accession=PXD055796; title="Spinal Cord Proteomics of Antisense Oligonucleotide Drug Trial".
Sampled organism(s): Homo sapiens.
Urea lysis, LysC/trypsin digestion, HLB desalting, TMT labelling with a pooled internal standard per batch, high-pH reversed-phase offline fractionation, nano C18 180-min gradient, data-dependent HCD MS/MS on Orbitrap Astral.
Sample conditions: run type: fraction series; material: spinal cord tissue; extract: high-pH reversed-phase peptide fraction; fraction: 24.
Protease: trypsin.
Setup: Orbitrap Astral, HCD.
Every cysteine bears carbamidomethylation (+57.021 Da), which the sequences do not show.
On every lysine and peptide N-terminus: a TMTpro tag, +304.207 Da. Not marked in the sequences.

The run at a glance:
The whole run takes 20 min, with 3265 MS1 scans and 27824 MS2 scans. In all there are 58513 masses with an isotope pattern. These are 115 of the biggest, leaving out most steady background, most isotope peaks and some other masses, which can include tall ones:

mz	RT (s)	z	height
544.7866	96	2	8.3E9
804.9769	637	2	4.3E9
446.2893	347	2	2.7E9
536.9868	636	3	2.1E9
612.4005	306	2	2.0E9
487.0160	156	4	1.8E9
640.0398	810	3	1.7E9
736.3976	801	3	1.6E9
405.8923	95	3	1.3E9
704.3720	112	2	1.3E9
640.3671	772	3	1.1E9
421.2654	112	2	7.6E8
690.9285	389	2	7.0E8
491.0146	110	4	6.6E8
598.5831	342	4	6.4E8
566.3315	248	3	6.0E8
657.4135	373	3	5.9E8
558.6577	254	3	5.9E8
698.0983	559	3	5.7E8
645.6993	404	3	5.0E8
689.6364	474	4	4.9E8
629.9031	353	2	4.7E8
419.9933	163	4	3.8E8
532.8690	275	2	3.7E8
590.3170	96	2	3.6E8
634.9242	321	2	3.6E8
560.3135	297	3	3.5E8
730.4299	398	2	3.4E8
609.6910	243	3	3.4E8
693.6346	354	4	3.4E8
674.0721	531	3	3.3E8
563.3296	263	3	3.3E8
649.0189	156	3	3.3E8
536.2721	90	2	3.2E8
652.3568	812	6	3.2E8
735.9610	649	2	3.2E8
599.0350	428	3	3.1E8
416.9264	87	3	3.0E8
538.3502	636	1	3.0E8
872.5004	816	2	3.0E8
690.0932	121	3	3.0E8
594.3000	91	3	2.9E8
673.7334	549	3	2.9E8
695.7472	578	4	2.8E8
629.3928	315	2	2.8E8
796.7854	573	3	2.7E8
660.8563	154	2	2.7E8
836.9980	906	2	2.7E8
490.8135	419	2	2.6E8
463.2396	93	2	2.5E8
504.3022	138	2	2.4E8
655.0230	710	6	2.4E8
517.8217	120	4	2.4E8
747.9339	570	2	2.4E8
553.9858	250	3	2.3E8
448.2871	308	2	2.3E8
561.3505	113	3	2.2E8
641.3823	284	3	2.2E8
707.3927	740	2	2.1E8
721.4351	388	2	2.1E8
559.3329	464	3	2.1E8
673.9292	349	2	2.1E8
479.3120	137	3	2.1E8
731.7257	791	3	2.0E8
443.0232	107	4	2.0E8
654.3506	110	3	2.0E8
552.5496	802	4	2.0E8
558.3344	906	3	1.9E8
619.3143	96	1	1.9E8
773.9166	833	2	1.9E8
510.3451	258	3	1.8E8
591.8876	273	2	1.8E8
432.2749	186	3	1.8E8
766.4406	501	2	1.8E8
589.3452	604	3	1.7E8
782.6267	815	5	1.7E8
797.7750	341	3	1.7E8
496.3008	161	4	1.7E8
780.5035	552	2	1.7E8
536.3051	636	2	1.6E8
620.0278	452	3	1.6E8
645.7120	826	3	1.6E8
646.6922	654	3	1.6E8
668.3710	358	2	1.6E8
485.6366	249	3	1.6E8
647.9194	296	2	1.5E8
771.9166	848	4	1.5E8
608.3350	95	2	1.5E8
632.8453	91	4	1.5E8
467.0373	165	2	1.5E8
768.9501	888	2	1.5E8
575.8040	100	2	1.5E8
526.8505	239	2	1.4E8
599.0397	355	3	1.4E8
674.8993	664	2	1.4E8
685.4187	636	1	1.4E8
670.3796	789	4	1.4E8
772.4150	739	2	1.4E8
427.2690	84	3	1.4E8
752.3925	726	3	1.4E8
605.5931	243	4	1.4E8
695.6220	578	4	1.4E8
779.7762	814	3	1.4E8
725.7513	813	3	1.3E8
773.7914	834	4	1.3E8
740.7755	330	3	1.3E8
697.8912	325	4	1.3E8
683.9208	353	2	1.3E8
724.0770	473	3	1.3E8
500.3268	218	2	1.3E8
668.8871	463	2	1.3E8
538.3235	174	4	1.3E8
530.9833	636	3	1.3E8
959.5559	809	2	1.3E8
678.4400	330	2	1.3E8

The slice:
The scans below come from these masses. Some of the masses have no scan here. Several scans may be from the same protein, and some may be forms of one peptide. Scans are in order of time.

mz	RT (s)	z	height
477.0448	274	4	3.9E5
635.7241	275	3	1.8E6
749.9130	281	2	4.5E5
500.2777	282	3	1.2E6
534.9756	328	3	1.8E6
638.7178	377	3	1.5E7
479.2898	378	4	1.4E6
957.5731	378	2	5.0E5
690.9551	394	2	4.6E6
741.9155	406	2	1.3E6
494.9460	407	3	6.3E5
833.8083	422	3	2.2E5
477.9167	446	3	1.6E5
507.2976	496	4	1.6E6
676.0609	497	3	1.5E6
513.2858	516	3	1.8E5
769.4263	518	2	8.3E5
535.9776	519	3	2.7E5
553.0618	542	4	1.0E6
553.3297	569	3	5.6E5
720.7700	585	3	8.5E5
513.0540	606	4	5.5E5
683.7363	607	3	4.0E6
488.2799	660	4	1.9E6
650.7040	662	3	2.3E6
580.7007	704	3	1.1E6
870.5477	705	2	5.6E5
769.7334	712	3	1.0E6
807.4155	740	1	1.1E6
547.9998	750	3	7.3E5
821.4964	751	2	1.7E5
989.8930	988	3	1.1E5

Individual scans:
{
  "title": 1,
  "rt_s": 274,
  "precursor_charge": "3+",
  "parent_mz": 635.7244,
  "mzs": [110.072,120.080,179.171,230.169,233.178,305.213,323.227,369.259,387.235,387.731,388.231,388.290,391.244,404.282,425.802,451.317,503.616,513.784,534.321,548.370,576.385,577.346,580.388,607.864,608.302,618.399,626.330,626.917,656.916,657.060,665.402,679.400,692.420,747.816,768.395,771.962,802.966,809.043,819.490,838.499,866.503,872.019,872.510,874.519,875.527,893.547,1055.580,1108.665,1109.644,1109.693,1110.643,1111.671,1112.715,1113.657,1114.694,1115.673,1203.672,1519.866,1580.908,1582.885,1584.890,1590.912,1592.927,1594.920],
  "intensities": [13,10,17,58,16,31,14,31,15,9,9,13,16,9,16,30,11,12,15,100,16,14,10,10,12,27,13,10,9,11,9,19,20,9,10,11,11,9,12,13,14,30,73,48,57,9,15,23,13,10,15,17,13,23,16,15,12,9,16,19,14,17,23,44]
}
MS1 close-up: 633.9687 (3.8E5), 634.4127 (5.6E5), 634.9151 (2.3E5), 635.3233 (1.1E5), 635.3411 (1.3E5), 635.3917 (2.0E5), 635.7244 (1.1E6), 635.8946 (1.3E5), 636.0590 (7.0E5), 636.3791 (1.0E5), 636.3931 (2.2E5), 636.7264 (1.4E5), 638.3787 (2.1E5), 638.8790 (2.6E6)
Best candidate: KIESFGSPK [confident, 99%]
Marked peaks: y2 (548.37), b1^2 (369.26), tag ion (305.21), y1 (451.32), y4 (692.42), b7^2 (679.40), b2^2 (425.80), imm(F) (120.08)

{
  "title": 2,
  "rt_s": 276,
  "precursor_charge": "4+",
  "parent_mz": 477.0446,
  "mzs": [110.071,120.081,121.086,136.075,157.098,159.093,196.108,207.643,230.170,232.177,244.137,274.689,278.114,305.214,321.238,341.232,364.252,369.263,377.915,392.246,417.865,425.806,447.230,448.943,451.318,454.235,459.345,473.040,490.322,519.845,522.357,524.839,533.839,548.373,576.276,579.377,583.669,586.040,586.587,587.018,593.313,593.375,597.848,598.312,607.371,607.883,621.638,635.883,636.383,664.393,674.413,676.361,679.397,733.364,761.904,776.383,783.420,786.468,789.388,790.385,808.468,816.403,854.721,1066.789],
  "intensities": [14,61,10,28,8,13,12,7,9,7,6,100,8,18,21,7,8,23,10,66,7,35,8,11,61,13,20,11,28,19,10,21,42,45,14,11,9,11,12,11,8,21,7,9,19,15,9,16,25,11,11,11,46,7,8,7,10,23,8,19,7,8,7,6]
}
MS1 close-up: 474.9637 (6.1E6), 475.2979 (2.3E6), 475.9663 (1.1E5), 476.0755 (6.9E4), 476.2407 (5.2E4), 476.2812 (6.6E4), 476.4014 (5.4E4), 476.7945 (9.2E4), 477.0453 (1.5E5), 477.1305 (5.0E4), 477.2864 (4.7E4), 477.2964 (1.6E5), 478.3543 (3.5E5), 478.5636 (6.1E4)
Same neutral mass as scan 1, at another charge and at about the same time. The peaks in common include scan 1's b1^2, b2^2, b7^2, y1 and y2.
Best candidate: KIESFGSPK [confident, 99%]
Marked peaks: y2^2 (274.69), y1 (451.32), imm(F) (120.08), b7^2 (679.40), y2 (548.37), b4^2 (533.84), b2^2 (425.81), b3^2 (490.32), b6^2 iso1 (636.38), b1^2 (369.26), b4-18^2 (524.84), b5^2 (607.37), tag ion (305.21), b6^2 (635.88), y4-18 (674.41), imm(F) iso1 (121.09)

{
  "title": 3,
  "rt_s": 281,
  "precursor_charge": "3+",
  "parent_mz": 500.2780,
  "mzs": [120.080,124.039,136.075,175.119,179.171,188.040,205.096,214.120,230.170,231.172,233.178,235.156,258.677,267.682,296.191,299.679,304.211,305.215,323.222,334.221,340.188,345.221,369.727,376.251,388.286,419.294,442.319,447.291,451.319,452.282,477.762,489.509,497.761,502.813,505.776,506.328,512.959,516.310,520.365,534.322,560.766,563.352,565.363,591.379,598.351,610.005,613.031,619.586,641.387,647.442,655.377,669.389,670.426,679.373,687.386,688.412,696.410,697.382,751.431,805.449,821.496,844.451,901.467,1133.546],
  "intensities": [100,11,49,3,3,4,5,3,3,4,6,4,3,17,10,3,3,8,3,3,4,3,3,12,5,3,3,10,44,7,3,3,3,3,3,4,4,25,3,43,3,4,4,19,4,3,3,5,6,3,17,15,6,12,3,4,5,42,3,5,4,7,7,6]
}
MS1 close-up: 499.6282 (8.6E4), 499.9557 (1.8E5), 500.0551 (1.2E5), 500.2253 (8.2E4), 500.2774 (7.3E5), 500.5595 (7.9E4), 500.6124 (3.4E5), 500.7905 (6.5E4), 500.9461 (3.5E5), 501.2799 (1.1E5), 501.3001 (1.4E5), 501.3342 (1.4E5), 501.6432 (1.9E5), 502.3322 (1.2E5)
Best candidate: AASYFGM(ox)K [confident, 99%]
Marked peaks: imm(F) (120.08), imm(Y) (136.08), y1 (451.32), b3 (534.32), b4 (697.38), b3-18 (516.31), y3-64 (591.38), y3 (655.38), y2-64^2 (267.68), a4 (669.39), b1 (376.25), b4-18 (679.37), b2 (447.29), tag ion (305.22), b6 (901.47), b5 (844.45), int(FG) (205.10), y2 (598.35), a3 (506.33), a2 (419.29), y2^2 (299.68)

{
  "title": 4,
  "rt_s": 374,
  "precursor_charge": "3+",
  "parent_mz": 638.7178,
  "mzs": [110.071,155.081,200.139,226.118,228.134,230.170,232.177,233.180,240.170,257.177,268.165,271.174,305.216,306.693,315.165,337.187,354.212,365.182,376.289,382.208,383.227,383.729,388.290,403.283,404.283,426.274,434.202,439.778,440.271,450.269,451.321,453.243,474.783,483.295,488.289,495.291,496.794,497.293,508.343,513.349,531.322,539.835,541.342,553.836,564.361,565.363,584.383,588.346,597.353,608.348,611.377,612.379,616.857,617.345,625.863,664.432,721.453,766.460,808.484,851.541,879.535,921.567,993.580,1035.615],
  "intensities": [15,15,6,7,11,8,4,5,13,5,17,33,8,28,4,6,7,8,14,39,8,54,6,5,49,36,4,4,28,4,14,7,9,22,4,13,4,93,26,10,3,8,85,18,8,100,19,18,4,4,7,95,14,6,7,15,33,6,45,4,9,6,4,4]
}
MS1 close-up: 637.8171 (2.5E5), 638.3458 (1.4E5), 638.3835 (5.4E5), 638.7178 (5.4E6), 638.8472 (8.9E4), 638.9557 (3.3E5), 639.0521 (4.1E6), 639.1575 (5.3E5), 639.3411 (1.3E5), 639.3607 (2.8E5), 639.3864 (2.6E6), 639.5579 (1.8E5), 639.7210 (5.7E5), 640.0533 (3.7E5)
Best candidate: VHAPGLNLSGVGGK [confident, 99%]
Marked peaks: y3 (565.36), b3 (612.38), b7^2 (497.29), b2 (541.34), b5^2 (383.73), b1 (404.28), y6 (808.48), int(PGLN) (382.21), b2^2 (271.17), y5 (721.45), b6^2 (440.27), b3^2 (306.69), y2 (508.34), a3 (584.38), b8^2 (553.84), b9-18^2 (588.35), int(PGL) (268.17), y4 (664.43), int(PG) (155.08), imm(H) (110.07), b10-18^2 (616.86), y1 (451.32), a1 (376.29), int(PGLNL) (495.29), int(LN) (228.13), a2 (513.35), b6 (879.54), tag ion (305.22), b10^2 (625.86), int(APG) (226.12), b10-17^2 (617.35), int(LN-28) (200.14), y7 (921.57), b5 (766.46), b7-18^2 (488.29), b7 (993.58), y8 (1035.62), a6 (851.54), int(NLS) (315.17), b9^2 (597.35)

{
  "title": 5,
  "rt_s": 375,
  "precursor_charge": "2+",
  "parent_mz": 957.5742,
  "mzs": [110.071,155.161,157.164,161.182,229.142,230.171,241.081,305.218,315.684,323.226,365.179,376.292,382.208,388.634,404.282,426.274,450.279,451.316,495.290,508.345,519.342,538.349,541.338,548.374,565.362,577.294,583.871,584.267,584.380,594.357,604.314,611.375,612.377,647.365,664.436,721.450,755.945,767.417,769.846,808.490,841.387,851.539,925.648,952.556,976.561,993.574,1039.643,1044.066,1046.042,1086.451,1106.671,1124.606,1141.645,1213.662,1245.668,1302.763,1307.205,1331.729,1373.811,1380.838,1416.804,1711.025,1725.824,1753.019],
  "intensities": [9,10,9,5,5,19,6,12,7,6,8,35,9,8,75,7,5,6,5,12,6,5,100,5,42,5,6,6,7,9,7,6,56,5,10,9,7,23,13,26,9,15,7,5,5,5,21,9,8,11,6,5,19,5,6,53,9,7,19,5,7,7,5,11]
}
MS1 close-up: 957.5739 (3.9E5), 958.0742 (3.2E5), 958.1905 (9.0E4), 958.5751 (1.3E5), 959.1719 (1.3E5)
Same neutral mass as scan 4, in a different charge state and at about the same time. Shared peaks include scan 4's b3, b7, y1, y2, y3, y4, y5 and y6.
Best candidate: VHAPGLNLSGVGGK [confident, 99%]
Marked peaks: b2 (541.34), b1 (404.28), b3 (612.38), y11 (1302.76), y3 (565.36), a1 (376.29), y6 (808.49), y12 (1373.81), y2 (508.35), y4 (664.44), int(PGLN) (382.21), imm(H) (110.07), y5 (721.45), b3-18 (594.36), y13^2 (755.95), a3 (584.38), y1 (451.32), b8 (1106.67), b7-17 (976.56), b7 (993.57), int(PGLNL) (495.29)

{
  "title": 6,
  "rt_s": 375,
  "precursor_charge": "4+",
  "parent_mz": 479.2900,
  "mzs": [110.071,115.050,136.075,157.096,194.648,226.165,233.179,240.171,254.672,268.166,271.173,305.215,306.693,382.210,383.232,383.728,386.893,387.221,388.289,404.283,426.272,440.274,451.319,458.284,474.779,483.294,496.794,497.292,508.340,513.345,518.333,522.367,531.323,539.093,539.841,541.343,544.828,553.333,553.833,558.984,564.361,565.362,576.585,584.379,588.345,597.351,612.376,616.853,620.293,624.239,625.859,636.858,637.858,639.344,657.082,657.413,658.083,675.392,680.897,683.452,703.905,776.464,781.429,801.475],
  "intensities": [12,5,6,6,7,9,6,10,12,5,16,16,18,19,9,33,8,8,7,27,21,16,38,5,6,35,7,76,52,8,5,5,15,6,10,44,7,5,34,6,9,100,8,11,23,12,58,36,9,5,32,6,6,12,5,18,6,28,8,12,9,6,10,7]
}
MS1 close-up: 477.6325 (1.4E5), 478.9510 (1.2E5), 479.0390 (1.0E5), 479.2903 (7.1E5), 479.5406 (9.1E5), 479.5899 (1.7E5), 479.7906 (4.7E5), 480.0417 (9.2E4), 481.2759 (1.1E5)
The same neutral mass as scan 4, in a different charge state and at about the same time. The peaks in common include scan 4's b6^2, b7^2, b8^2, b9^2, b10^2, y1, y2 and y3.
Best candidate: VHAPGLNLSGVGGK [confident, 99%]
Marked peaks: y3 (565.36), b7^2 (497.29), b3 (612.38), y2 (508.34), b2 (541.34), y1 (451.32), b10-18^2 (616.85), b8^2 (553.83), b5^2 (383.73), b10^2 (625.86), b11^2 (675.39), b1 (404.28), b9-18^2 (588.35), int(PGLN) (382.21), b3^2 (306.69), b2^2 (271.17), b6^2 (440.27), tag ion (305.22), imm(H) (110.07), y2^2 (254.67), b9^2 (597.35), a3 (584.38), y1^2 (226.17), b12^2 (703.91), a2 (513.35), b8-18^2 (544.83), int(GV) (157.10), int(GG) (115.05), int(PGL) (268.17)

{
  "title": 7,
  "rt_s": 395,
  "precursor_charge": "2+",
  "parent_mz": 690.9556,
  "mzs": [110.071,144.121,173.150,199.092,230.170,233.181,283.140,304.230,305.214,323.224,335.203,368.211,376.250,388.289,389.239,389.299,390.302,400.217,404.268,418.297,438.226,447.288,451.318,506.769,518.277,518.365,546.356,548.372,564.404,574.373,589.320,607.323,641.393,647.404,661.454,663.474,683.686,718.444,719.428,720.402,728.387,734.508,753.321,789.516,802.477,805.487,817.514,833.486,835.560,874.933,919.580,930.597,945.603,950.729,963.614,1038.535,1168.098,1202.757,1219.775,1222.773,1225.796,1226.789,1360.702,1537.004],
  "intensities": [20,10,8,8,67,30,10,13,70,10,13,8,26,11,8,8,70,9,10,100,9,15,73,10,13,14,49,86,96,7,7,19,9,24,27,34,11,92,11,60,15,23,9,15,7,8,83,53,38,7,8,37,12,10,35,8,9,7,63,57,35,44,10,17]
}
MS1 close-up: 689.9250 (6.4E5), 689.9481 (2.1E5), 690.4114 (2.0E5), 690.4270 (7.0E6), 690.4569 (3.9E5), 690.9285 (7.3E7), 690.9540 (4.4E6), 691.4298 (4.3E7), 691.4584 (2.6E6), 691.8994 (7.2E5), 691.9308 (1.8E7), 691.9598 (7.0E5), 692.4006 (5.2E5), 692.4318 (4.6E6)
Best candidate: LQTAVLK [confident, 99%]
Marked peaks: b1 (418.30), y2 (564.40), b4 (718.44), b5 (817.51), y1 (451.32), tag ion (305.21), a1 (390.30), b2 (546.36), y5 (835.56), b6 (930.60), y6 (963.61), y3 (663.47), b3 (647.40), y4 (734.51), a5 (789.52), a2 (518.37), y6-18 (945.60), int(QTAV) (400.22)
Likely co-fragmented peptide: AACLLPK (2+, m/z 690.93): b2 (447.29), y2 (548.37), b3 (607.32), y3 (661.45), b4 (720.40), b5 (833.49)

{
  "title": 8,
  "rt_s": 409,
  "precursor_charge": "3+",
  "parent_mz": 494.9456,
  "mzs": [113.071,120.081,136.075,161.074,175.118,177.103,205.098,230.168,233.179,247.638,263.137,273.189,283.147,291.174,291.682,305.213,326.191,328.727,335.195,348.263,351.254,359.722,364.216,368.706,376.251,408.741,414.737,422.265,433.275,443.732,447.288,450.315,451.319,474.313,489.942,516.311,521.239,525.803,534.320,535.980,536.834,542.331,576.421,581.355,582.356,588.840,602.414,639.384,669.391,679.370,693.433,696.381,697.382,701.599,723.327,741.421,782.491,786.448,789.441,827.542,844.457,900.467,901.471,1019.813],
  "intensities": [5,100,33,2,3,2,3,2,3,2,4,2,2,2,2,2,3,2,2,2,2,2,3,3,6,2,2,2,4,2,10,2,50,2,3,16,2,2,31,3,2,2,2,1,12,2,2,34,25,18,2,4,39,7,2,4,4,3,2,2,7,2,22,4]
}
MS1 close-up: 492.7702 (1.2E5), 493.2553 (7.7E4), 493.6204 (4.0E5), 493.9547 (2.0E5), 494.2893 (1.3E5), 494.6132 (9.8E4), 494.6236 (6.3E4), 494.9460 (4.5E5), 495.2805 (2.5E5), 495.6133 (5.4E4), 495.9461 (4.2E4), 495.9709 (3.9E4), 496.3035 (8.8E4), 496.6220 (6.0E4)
Relative to scan 3, the neutral mass is about 16.00 Da lighter. The peaks in common include that scan's b1, b2, b3, b4, b5, b6 and y1. Moved by the same mass, divided by the ion's charge: that scan's y2 to 582.36, y2^2 to 291.68, y3 to 639.38.
Best candidate: AASYFGMK [confident, 99%]
Marked peaks: imm(F) (120.08), y1 (451.32), b4 (697.38), y3 (639.38), imm(Y) (136.08), b3 (534.32), a4 (669.39), b6 (901.47), b4-18 (679.37), b3-18 (516.31), y2 (582.36), b2 (447.29), b5 (844.46), b1 (376.25), int(FG) (205.10), y4 (786.45), int(FG-28) (177.10), tag ion (305.21), y2^2 (291.68)

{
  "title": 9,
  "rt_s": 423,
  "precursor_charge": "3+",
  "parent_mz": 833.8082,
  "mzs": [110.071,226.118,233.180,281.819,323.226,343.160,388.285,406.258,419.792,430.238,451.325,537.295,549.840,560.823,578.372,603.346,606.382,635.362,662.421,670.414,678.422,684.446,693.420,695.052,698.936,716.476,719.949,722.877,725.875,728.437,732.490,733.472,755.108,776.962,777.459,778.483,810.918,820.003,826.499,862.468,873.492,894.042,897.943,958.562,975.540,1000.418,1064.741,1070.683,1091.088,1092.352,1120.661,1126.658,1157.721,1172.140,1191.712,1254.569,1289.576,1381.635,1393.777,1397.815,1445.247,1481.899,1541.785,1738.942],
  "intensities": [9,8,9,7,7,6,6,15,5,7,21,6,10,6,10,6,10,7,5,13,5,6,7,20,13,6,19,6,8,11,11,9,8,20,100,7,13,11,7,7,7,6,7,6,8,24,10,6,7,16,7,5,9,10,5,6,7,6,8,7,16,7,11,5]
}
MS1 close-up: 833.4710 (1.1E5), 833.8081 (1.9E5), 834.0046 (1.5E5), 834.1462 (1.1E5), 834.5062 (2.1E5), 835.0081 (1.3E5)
Best candidate: TVWHRPQGCDIIPLAK [probable, 90%]
Marked peaks: y1 (451.33), b1 (406.26), y4 (732.49), b10 (1541.79), imm(H) (110.07)

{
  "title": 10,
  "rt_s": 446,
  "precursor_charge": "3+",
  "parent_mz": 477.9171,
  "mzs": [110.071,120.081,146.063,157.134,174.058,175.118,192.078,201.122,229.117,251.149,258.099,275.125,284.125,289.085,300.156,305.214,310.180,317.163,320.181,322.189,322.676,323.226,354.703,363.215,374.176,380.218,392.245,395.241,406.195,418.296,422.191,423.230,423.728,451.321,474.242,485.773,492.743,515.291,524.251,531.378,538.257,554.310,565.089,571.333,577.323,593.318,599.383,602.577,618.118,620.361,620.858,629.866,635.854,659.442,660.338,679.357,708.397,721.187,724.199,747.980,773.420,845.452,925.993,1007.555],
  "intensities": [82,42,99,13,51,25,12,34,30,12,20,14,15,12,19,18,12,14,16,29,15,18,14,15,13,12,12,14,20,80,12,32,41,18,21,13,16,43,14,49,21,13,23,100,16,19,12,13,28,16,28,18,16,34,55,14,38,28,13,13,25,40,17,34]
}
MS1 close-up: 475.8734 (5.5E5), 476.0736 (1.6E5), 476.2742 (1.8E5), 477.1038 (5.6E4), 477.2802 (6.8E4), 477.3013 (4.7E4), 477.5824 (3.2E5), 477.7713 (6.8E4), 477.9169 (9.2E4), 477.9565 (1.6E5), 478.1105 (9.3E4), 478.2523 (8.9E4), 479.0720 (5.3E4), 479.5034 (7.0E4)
Best candidate: unidentified

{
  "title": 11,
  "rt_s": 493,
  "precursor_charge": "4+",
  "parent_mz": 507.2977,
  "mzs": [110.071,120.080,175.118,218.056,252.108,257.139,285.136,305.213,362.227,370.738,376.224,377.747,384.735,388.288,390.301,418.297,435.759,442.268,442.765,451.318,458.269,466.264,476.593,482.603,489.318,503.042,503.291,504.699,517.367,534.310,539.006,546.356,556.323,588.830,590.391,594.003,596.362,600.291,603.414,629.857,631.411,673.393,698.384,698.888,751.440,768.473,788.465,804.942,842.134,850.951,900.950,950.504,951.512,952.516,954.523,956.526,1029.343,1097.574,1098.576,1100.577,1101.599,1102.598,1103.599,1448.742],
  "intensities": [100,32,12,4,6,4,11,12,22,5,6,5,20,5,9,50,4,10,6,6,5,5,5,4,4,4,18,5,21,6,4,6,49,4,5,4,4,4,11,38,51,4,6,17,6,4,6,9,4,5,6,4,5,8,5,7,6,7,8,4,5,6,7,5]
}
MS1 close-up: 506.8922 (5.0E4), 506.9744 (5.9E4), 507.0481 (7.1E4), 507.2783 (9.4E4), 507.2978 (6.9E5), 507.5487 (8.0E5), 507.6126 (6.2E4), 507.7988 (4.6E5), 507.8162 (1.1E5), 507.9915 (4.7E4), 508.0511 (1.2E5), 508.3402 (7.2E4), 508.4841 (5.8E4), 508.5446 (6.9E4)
Best candidate: LVNHFVEEFKR [confident, 99%]
Marked peaks: imm(H) (110.07), b3 (631.41), b1 (418.30), y6^2 (556.32), y7^2 (629.86), imm(F) (120.08), b2 (517.37), b4^2 (384.74), y1 (175.12), tag ion (305.21), a3 (603.41), int(HF) (285.14), y4^2 (442.27), a1 (390.30), y10^2 (804.94), int(NH) (252.11), b4-17^2 (376.22), b4-17 (751.44), y8^2 (698.38), b5^2 (458.27), y3^2 (377.75), y2-17 (590.39), int(HF-28) (257.14), b4 (768.47), p-17^4 (503.04)

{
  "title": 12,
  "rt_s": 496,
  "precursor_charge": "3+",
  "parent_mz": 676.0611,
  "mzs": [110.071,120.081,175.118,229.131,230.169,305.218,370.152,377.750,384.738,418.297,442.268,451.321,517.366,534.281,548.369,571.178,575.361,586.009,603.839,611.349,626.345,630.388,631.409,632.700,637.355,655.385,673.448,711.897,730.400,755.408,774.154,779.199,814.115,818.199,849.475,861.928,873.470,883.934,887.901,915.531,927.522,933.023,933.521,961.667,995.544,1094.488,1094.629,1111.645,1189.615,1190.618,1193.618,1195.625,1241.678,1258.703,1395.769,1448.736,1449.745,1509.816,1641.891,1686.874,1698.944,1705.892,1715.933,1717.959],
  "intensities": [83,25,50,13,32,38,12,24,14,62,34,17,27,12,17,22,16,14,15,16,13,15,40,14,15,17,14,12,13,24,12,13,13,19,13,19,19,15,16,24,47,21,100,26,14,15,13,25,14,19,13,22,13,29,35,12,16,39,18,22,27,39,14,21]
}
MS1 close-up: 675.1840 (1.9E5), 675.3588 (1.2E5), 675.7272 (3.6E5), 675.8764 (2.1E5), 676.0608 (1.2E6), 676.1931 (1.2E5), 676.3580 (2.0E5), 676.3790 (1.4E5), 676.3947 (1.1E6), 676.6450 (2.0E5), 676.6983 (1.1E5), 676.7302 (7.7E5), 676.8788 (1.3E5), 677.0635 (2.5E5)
The same neutral mass as scan 11, at another charge and at about the same time. Shared peaks include that scan's b1, b2, b3, b4^2, y1, y3^2 and y4^2.
Best candidate: LVNHFVEEFKR [confident, 99%]
Marked peaks: imm(H) (110.07), b1 (418.30), y1 (175.12), b3 (631.41), y9 (1509.82), y8 (1395.77), y4^2 (442.27), y7 (1258.70), b2 (517.37), imm(F) (120.08), y6 (1111.65), b5 (915.53), y3^2 (377.75), y9^2 (755.41), y5-17 (995.54), b4^2 (384.74), y6-17 (1094.63), y7-17 (1241.68)

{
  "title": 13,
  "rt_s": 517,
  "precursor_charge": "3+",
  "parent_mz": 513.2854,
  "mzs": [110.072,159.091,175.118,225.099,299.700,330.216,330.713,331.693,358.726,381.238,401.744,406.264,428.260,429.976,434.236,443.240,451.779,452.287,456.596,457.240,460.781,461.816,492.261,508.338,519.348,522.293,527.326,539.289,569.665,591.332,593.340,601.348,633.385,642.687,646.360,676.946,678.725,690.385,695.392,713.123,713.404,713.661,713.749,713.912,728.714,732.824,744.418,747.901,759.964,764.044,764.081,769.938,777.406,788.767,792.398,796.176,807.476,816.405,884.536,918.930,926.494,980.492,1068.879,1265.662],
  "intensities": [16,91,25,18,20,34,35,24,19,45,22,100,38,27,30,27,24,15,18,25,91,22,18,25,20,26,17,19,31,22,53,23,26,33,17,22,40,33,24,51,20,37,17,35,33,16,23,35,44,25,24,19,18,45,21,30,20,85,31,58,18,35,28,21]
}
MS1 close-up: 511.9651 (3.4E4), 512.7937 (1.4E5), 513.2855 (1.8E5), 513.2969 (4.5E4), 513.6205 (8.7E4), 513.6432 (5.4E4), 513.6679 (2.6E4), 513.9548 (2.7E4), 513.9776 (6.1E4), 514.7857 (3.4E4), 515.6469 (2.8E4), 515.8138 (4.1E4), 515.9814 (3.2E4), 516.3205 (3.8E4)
Best candidate: TLNQWVM(ox)GIR [confident, 99%]
Marked peaks: b1 (406.26), imm(W) (159.09), y4-64 (428.26), b3 (633.39), y1 (175.12), b4-17 (744.42), y5 (591.33), b2 (519.35), y4 (492.26), y6 (777.41)

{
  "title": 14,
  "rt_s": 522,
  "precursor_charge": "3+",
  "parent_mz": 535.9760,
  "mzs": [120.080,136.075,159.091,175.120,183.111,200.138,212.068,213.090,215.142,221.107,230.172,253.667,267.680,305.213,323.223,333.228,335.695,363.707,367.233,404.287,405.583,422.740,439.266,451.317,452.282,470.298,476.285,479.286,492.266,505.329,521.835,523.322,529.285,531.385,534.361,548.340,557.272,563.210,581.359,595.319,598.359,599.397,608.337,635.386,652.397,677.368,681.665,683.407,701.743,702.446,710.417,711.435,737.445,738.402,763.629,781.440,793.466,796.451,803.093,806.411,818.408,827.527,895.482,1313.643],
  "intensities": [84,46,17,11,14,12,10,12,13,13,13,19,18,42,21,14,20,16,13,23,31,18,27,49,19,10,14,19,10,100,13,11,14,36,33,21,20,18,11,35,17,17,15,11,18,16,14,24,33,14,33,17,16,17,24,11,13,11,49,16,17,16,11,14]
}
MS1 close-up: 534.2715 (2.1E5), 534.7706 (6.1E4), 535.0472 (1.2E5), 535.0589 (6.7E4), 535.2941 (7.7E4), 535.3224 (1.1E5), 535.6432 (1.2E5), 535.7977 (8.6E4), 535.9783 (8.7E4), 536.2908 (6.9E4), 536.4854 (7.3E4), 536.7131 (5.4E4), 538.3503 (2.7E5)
Best candidate: SIFENLM(ox)K [confident, 99%]
Marked peaks: b2 (505.33), imm(F) (120.08), y1 (451.32), tag ion (305.21), b3 (652.40), y3 (711.44), y2 (598.36), b5 (895.48), b4 (781.44)

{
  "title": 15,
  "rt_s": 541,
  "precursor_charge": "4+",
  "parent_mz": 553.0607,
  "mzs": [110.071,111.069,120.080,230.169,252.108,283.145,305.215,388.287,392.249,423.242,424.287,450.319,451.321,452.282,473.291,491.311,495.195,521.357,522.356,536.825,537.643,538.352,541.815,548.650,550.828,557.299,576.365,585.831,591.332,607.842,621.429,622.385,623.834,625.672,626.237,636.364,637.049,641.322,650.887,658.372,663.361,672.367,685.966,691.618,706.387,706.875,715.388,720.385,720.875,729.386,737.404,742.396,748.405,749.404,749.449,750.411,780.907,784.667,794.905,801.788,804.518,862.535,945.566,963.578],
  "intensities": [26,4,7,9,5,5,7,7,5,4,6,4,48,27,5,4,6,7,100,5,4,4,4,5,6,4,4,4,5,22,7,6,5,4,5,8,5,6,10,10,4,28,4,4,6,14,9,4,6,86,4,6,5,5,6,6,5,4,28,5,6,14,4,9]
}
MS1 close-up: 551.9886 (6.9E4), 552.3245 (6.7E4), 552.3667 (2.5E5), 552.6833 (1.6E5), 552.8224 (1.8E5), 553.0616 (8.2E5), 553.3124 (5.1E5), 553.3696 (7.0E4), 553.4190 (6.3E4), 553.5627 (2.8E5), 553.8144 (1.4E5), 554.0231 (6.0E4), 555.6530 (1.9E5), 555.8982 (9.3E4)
Best candidate: FPSLLTHNENMVAK [confident, 99%]
Marked peaks: y2 (522.36), b10^2 (729.39), y1 (451.32), b11^2 (794.91), b9^2 (672.37), b1 (452.28), imm(H) (110.07), b8^2 (607.84), b5 (862.54), b6 (963.58), b3 (636.36), imm(F) (120.08), y3 (621.43), tag ion (305.22), b4 (749.45), a1 (424.29), b7^2 (550.83), b10-17^2 (720.88), int(HNEN) (495.20), int(HN) (252.11), y8^2 (623.83), b7-18^2 (541.82), b10-18^2 (720.39), b6-18 (945.57), b9-18^2 (663.36)

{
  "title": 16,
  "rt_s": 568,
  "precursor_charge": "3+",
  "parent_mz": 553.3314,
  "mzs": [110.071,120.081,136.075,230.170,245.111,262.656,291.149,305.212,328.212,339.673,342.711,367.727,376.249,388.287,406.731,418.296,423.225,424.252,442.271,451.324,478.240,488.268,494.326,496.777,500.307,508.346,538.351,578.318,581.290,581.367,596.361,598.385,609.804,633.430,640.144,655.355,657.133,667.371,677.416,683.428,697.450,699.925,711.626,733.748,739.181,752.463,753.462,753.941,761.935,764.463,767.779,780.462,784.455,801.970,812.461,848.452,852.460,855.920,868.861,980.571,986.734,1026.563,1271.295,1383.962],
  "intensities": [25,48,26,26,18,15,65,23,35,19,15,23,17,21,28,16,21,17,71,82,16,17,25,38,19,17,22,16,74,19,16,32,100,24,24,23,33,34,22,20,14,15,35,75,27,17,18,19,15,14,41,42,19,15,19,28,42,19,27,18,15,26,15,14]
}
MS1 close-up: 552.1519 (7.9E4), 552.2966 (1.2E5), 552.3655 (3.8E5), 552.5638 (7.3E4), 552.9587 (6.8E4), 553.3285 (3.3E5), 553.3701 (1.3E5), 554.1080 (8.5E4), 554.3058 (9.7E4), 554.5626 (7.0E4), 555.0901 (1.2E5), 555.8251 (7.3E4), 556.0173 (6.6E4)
Best candidate: EM(ox)PAVLVFK [confident, 99%]
Marked peaks: y1 (451.32), b2 (581.29), imm(F) (120.08), y2 (598.39), b5 (848.45), tag ion (305.21), y2-17 (581.37), y3 (697.45)

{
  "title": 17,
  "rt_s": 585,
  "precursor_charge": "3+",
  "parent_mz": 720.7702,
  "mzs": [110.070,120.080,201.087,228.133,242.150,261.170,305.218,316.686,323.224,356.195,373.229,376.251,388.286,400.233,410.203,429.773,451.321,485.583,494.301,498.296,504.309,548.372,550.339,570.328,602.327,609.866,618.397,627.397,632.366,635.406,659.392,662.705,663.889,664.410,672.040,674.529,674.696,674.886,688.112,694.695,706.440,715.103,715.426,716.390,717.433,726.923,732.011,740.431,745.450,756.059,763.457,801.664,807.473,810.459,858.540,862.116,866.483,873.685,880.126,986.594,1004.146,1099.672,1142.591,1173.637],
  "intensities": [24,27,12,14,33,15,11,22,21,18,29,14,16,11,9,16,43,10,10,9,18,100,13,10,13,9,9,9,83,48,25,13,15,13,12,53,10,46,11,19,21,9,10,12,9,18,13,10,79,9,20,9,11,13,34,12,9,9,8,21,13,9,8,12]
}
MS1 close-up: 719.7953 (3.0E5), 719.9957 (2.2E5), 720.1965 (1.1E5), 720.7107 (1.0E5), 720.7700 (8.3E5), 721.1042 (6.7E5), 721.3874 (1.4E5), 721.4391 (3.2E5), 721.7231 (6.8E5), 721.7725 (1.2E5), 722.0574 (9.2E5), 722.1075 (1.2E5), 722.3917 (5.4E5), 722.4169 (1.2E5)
Best candidate: AQQIIQLNIQASPK [confident, 99%]
Marked peaks: y2 (548.37), b3 (632.37), b4 (745.45), y3 (635.41), y1 (451.32), b5 (858.54), b6 (986.59), y4 (706.44), int(QLN) (356.20), b2 (504.31), b1 (376.25), b7 (1099.67), p-17^3 (715.10)

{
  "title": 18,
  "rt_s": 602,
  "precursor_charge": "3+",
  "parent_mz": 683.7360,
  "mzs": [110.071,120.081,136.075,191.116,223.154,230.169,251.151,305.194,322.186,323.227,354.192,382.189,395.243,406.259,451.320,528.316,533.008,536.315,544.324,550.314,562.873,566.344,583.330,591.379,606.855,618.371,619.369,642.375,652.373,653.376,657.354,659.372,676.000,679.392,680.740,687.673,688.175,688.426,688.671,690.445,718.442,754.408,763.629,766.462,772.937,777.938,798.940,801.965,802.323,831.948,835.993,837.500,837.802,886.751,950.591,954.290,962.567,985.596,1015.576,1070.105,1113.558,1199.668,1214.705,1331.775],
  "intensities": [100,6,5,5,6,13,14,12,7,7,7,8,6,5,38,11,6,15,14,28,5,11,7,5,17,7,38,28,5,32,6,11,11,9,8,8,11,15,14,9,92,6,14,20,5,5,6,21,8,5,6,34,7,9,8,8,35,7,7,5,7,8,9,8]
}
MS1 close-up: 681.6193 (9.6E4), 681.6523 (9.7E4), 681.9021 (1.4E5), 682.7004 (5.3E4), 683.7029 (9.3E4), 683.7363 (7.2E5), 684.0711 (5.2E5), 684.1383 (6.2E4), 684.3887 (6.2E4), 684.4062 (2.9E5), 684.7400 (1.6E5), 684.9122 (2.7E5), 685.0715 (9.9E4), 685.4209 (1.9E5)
Best candidate: TVNVPFHLALSDK [confident, 99%]
Marked peaks: imm(H) (110.07), b4 (718.44), b3 (619.37), y1 (451.32), b6 (962.57), y5 (837.50), y3 (653.38), b9^2 (642.38), b7^2 (550.31), y4 (766.46), b8^2 (606.86), y7^2 (544.32), int(HL) (251.15), y2 (566.34), int(PFHLAL) (679.39), a4 (690.45), int(PFH) (382.19), y9 (1331.78), y6 (950.59), int(HLA) (322.19), int(HL-28) (223.15), imm(F) (120.08), b1 (406.26), y11^2 (772.94), a3 (591.38)

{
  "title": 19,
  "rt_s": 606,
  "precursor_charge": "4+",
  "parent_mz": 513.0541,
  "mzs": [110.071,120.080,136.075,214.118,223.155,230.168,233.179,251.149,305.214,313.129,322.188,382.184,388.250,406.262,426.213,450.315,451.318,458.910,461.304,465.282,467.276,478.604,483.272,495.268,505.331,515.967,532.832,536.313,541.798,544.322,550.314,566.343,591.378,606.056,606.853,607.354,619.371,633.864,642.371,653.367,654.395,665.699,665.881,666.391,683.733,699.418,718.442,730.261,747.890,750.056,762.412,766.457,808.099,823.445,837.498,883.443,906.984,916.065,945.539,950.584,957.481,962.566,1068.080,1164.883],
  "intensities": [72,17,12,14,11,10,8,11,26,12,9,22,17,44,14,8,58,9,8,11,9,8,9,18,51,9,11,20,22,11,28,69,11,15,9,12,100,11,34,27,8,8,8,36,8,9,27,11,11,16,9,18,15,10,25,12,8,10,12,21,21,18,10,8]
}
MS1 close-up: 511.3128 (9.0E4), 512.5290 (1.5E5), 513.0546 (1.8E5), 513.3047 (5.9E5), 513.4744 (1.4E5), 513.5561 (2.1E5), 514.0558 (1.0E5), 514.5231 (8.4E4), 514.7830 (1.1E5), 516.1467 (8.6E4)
The same neutral mass as scan 18, in a different charge state and at about the same time. Shared peaks include scan 18's b9^2, y1, y2, y3, y4, y5, y6 and y7^2.
Best candidate: TVNVPFHLALSDK [confident, 99%]
Marked peaks: b3 (619.37), imm(H) (110.07), y2 (566.34), y1 (451.32), b2 (505.33), b1 (406.26), y9^2 (666.39), b9^2 (642.37), b7^2 (550.31), b4 (718.44), y3 (653.37), tag ion (305.21), y5 (837.50), b7-17^2 (541.80), int(PFH) (382.18), y6 (950.58), int(PFHL) (495.27), y4 (766.46), b6 (962.57), imm(F) (120.08), int(VN) (214.12), b6-17 (945.54), b8^2 iso1 (607.35), int(HL-28) (223.16), b9-17^2 (633.86), a3 (591.38), int(HL) (251.15), y7^2 (544.32), b8^2 (606.85), int(HLA) (322.19), y6-17^2 (467.28), p^3 (683.73)

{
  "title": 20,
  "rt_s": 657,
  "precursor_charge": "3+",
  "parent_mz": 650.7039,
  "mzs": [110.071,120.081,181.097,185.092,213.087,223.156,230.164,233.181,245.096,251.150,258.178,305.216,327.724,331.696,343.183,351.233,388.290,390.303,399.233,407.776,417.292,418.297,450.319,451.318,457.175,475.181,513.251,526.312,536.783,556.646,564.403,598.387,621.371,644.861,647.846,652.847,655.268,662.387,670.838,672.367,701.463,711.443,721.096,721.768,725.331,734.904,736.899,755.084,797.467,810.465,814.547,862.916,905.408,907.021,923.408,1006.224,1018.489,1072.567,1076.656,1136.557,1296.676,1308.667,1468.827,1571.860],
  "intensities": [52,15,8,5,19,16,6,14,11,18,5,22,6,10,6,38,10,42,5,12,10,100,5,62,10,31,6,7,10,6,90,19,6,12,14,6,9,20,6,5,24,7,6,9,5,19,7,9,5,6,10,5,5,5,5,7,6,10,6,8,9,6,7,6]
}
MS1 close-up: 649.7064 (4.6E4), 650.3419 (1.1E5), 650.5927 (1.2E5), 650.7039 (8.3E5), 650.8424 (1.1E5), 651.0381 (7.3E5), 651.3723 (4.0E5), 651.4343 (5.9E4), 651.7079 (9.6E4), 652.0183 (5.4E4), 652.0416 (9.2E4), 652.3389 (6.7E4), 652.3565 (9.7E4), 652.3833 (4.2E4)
Best candidate: IPM(ox)PDFDLHLK [confident, 99%]
Marked peaks: b1 (418.30), y2 (564.40), y1 (451.32), imm(H) (110.07), a1 (390.30), y3^2 (351.23), int(PDFD) (475.18), y3 (701.46), tag ion (305.22), b3 (662.39), int(PD) (213.09), b3-64 (598.39), int(LH) (251.15), int(LH-28) (223.16), imm(F) (120.08), y8^2 (644.86), y4^2 (407.78), int(PM(ox)) (245.10), y4 (814.55), b7-64 (1072.57), int(PM(ox)PD) (457.18), b7 (1136.56), b5-64 (810.47), int(PD-28) (185.09)

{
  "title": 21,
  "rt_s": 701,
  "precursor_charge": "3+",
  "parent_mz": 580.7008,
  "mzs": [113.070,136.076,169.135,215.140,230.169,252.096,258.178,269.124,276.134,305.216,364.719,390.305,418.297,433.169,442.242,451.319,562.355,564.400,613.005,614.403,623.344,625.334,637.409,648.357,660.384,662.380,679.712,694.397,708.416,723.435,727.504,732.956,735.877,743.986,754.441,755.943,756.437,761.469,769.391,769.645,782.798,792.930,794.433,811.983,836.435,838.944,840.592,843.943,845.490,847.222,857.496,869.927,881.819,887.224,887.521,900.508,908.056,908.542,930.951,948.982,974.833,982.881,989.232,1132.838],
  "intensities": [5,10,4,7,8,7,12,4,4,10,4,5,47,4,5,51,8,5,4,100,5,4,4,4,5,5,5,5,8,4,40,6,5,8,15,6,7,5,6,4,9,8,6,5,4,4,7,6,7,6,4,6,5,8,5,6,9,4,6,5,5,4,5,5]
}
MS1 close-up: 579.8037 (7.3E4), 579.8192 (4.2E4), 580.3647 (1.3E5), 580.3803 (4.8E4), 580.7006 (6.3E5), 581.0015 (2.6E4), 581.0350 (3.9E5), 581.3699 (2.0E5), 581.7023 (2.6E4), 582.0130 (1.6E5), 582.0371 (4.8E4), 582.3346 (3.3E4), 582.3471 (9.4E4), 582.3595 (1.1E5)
Best candidate: IPVIIERYK selected as M+1 [probable, 85%]
Marked peaks: y1 (451.32), b1 (418.30), b4 (727.50), imm(Y) (136.08), tag ion (305.22), b5 (840.59), a1 (390.31)

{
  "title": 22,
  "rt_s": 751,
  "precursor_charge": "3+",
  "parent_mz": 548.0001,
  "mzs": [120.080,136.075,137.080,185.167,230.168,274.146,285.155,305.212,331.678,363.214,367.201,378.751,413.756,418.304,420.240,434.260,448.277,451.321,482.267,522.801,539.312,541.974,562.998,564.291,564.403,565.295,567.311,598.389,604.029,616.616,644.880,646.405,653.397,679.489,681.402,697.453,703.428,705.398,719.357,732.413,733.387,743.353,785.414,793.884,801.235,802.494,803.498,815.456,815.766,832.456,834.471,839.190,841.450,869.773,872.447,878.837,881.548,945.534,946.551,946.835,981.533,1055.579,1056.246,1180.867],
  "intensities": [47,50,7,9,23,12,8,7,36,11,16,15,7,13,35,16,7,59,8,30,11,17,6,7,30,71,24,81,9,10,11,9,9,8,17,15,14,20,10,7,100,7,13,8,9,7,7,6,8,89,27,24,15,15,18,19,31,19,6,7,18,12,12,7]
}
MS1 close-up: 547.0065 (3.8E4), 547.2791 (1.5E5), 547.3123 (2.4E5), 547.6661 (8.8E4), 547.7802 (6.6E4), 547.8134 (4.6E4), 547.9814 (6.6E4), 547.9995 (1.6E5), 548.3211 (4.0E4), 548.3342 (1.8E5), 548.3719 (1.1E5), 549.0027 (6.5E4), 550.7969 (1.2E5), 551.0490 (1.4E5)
Relative to scan 16, this peptide measures about 15.99 Da lighter. Recurring here: that scan's y1, y2 and y3. Moved by the same mass: that scan's b2 to 565.30, b5 to 832.46.
Best candidate: EMPAVLVFK [confident, 99%]
Marked peaks: b4 (733.39), b5 (832.46), y2 (598.39), b2 (565.30), y1 (451.32), imm(F) (120.08), b6 (945.53), b1 (434.26), y3 (697.45), tag ion (305.21)

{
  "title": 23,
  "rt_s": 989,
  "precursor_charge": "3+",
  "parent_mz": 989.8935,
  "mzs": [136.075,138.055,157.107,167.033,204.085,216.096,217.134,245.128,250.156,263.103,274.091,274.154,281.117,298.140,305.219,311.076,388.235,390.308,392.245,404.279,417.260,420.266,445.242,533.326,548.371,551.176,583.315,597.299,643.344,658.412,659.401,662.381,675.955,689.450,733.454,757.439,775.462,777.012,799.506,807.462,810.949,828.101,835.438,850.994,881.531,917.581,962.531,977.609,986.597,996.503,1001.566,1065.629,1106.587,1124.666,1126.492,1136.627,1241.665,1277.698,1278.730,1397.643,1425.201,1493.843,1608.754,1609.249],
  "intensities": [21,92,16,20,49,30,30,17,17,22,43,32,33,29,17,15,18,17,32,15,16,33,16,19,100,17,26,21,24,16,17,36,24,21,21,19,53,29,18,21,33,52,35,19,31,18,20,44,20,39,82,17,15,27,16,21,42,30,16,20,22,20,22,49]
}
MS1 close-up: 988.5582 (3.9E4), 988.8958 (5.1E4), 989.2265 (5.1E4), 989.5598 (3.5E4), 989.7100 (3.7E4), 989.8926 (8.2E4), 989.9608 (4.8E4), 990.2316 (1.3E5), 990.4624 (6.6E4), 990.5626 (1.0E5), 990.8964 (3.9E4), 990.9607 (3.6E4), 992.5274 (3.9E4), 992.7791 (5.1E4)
Best candidate: SVGNLPEYLPFVLQEITSQPK [probable, 90%]
Marked peaks: y2 (548.37), b7 (1001.57), b5 (775.46), y6 (977.61), b4 (662.38), b1 (392.25), b9 (1277.70), imm(Y) (136.08), b5-18 (757.44), y3-17 (659.40)

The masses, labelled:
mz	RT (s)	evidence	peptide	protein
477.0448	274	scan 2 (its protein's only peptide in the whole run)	KIESFGSPK	RANBP2 (rests on one peptide)
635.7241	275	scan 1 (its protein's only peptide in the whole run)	KIESFGSPK	RANBP2 (rests on one peptide)
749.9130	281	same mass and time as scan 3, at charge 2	AASYFGM(ox)K	SGPL1
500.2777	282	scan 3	AASYFGM(ox)K	SGPL1
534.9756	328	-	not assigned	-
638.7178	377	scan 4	VHAPGLNLSGVGGK	AHNAK
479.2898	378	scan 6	VHAPGLNLSGVGGK	AHNAK
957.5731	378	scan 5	VHAPGLNLSGVGGK	AHNAK
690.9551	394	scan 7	LQTAVLK	CALD1
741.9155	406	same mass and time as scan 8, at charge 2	AASYFGMK	SGPL1
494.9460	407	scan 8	AASYFGMK	SGPL1
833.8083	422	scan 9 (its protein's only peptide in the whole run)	TVWHRPQGCDIIPLAK	ARHGAP39 (rests on one peptide)
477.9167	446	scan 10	not assigned	-
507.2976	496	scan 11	LVNHFVEEFKR	HSPA1A
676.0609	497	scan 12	LVNHFVEEFKR	HSPA1A
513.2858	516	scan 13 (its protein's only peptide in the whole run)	TLNQWVM(ox)GIR	APBB1IP (rests on one peptide)
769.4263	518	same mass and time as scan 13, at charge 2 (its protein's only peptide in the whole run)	TLNQWVM(ox)GIR	APBB1IP (rests on one peptide)
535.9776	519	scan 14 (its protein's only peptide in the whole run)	SIFENLM(ox)K	MTMR2 (rests on one peptide)
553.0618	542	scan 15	FPSLLTHNENMVAK	RPL10A
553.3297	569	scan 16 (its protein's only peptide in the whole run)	EM(ox)PAVLVFK	TMX3 (rests on one peptide)
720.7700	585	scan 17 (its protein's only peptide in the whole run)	AQQIIQLNIQASPK	TAPBPL (rests on one peptide)
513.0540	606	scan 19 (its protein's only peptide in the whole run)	TVNVPFHLALSDK	RAB3GAP2 (rests on one peptide)
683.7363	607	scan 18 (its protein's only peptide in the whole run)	TVNVPFHLALSDK	RAB3GAP2 (rests on one peptide)
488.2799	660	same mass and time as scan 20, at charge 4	IPM(ox)PDFDLHLK	AHNAK
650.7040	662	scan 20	IPM(ox)PDFDLHLK	AHNAK
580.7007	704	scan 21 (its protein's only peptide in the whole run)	IPVIIERYK selected as M+1	MAP1LC3A (or a close relative) (rests on one peptide)
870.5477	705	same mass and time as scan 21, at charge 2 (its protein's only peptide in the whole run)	IPVIIERYK selected as M+1	MAP1LC3A (or a close relative) (rests on one peptide)
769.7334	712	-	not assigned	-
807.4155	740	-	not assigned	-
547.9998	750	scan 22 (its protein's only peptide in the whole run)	EMPAVLVFK	TMX3 (rests on one peptide)
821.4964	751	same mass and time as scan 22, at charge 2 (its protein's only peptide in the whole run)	EMPAVLVFK	TMX3 (rests on one peptide)
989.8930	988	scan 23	SVGNLPEYLPFVLQEITSQPK	CAND1

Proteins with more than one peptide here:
- Scans 4, 5, 6 and 20: 2 peptides of Neuroblast differentiation-associated protein AHNAK (AHNAK, Q09666). These scans cover residues 2963-2973 and 5324-5337 of its 5890 residues.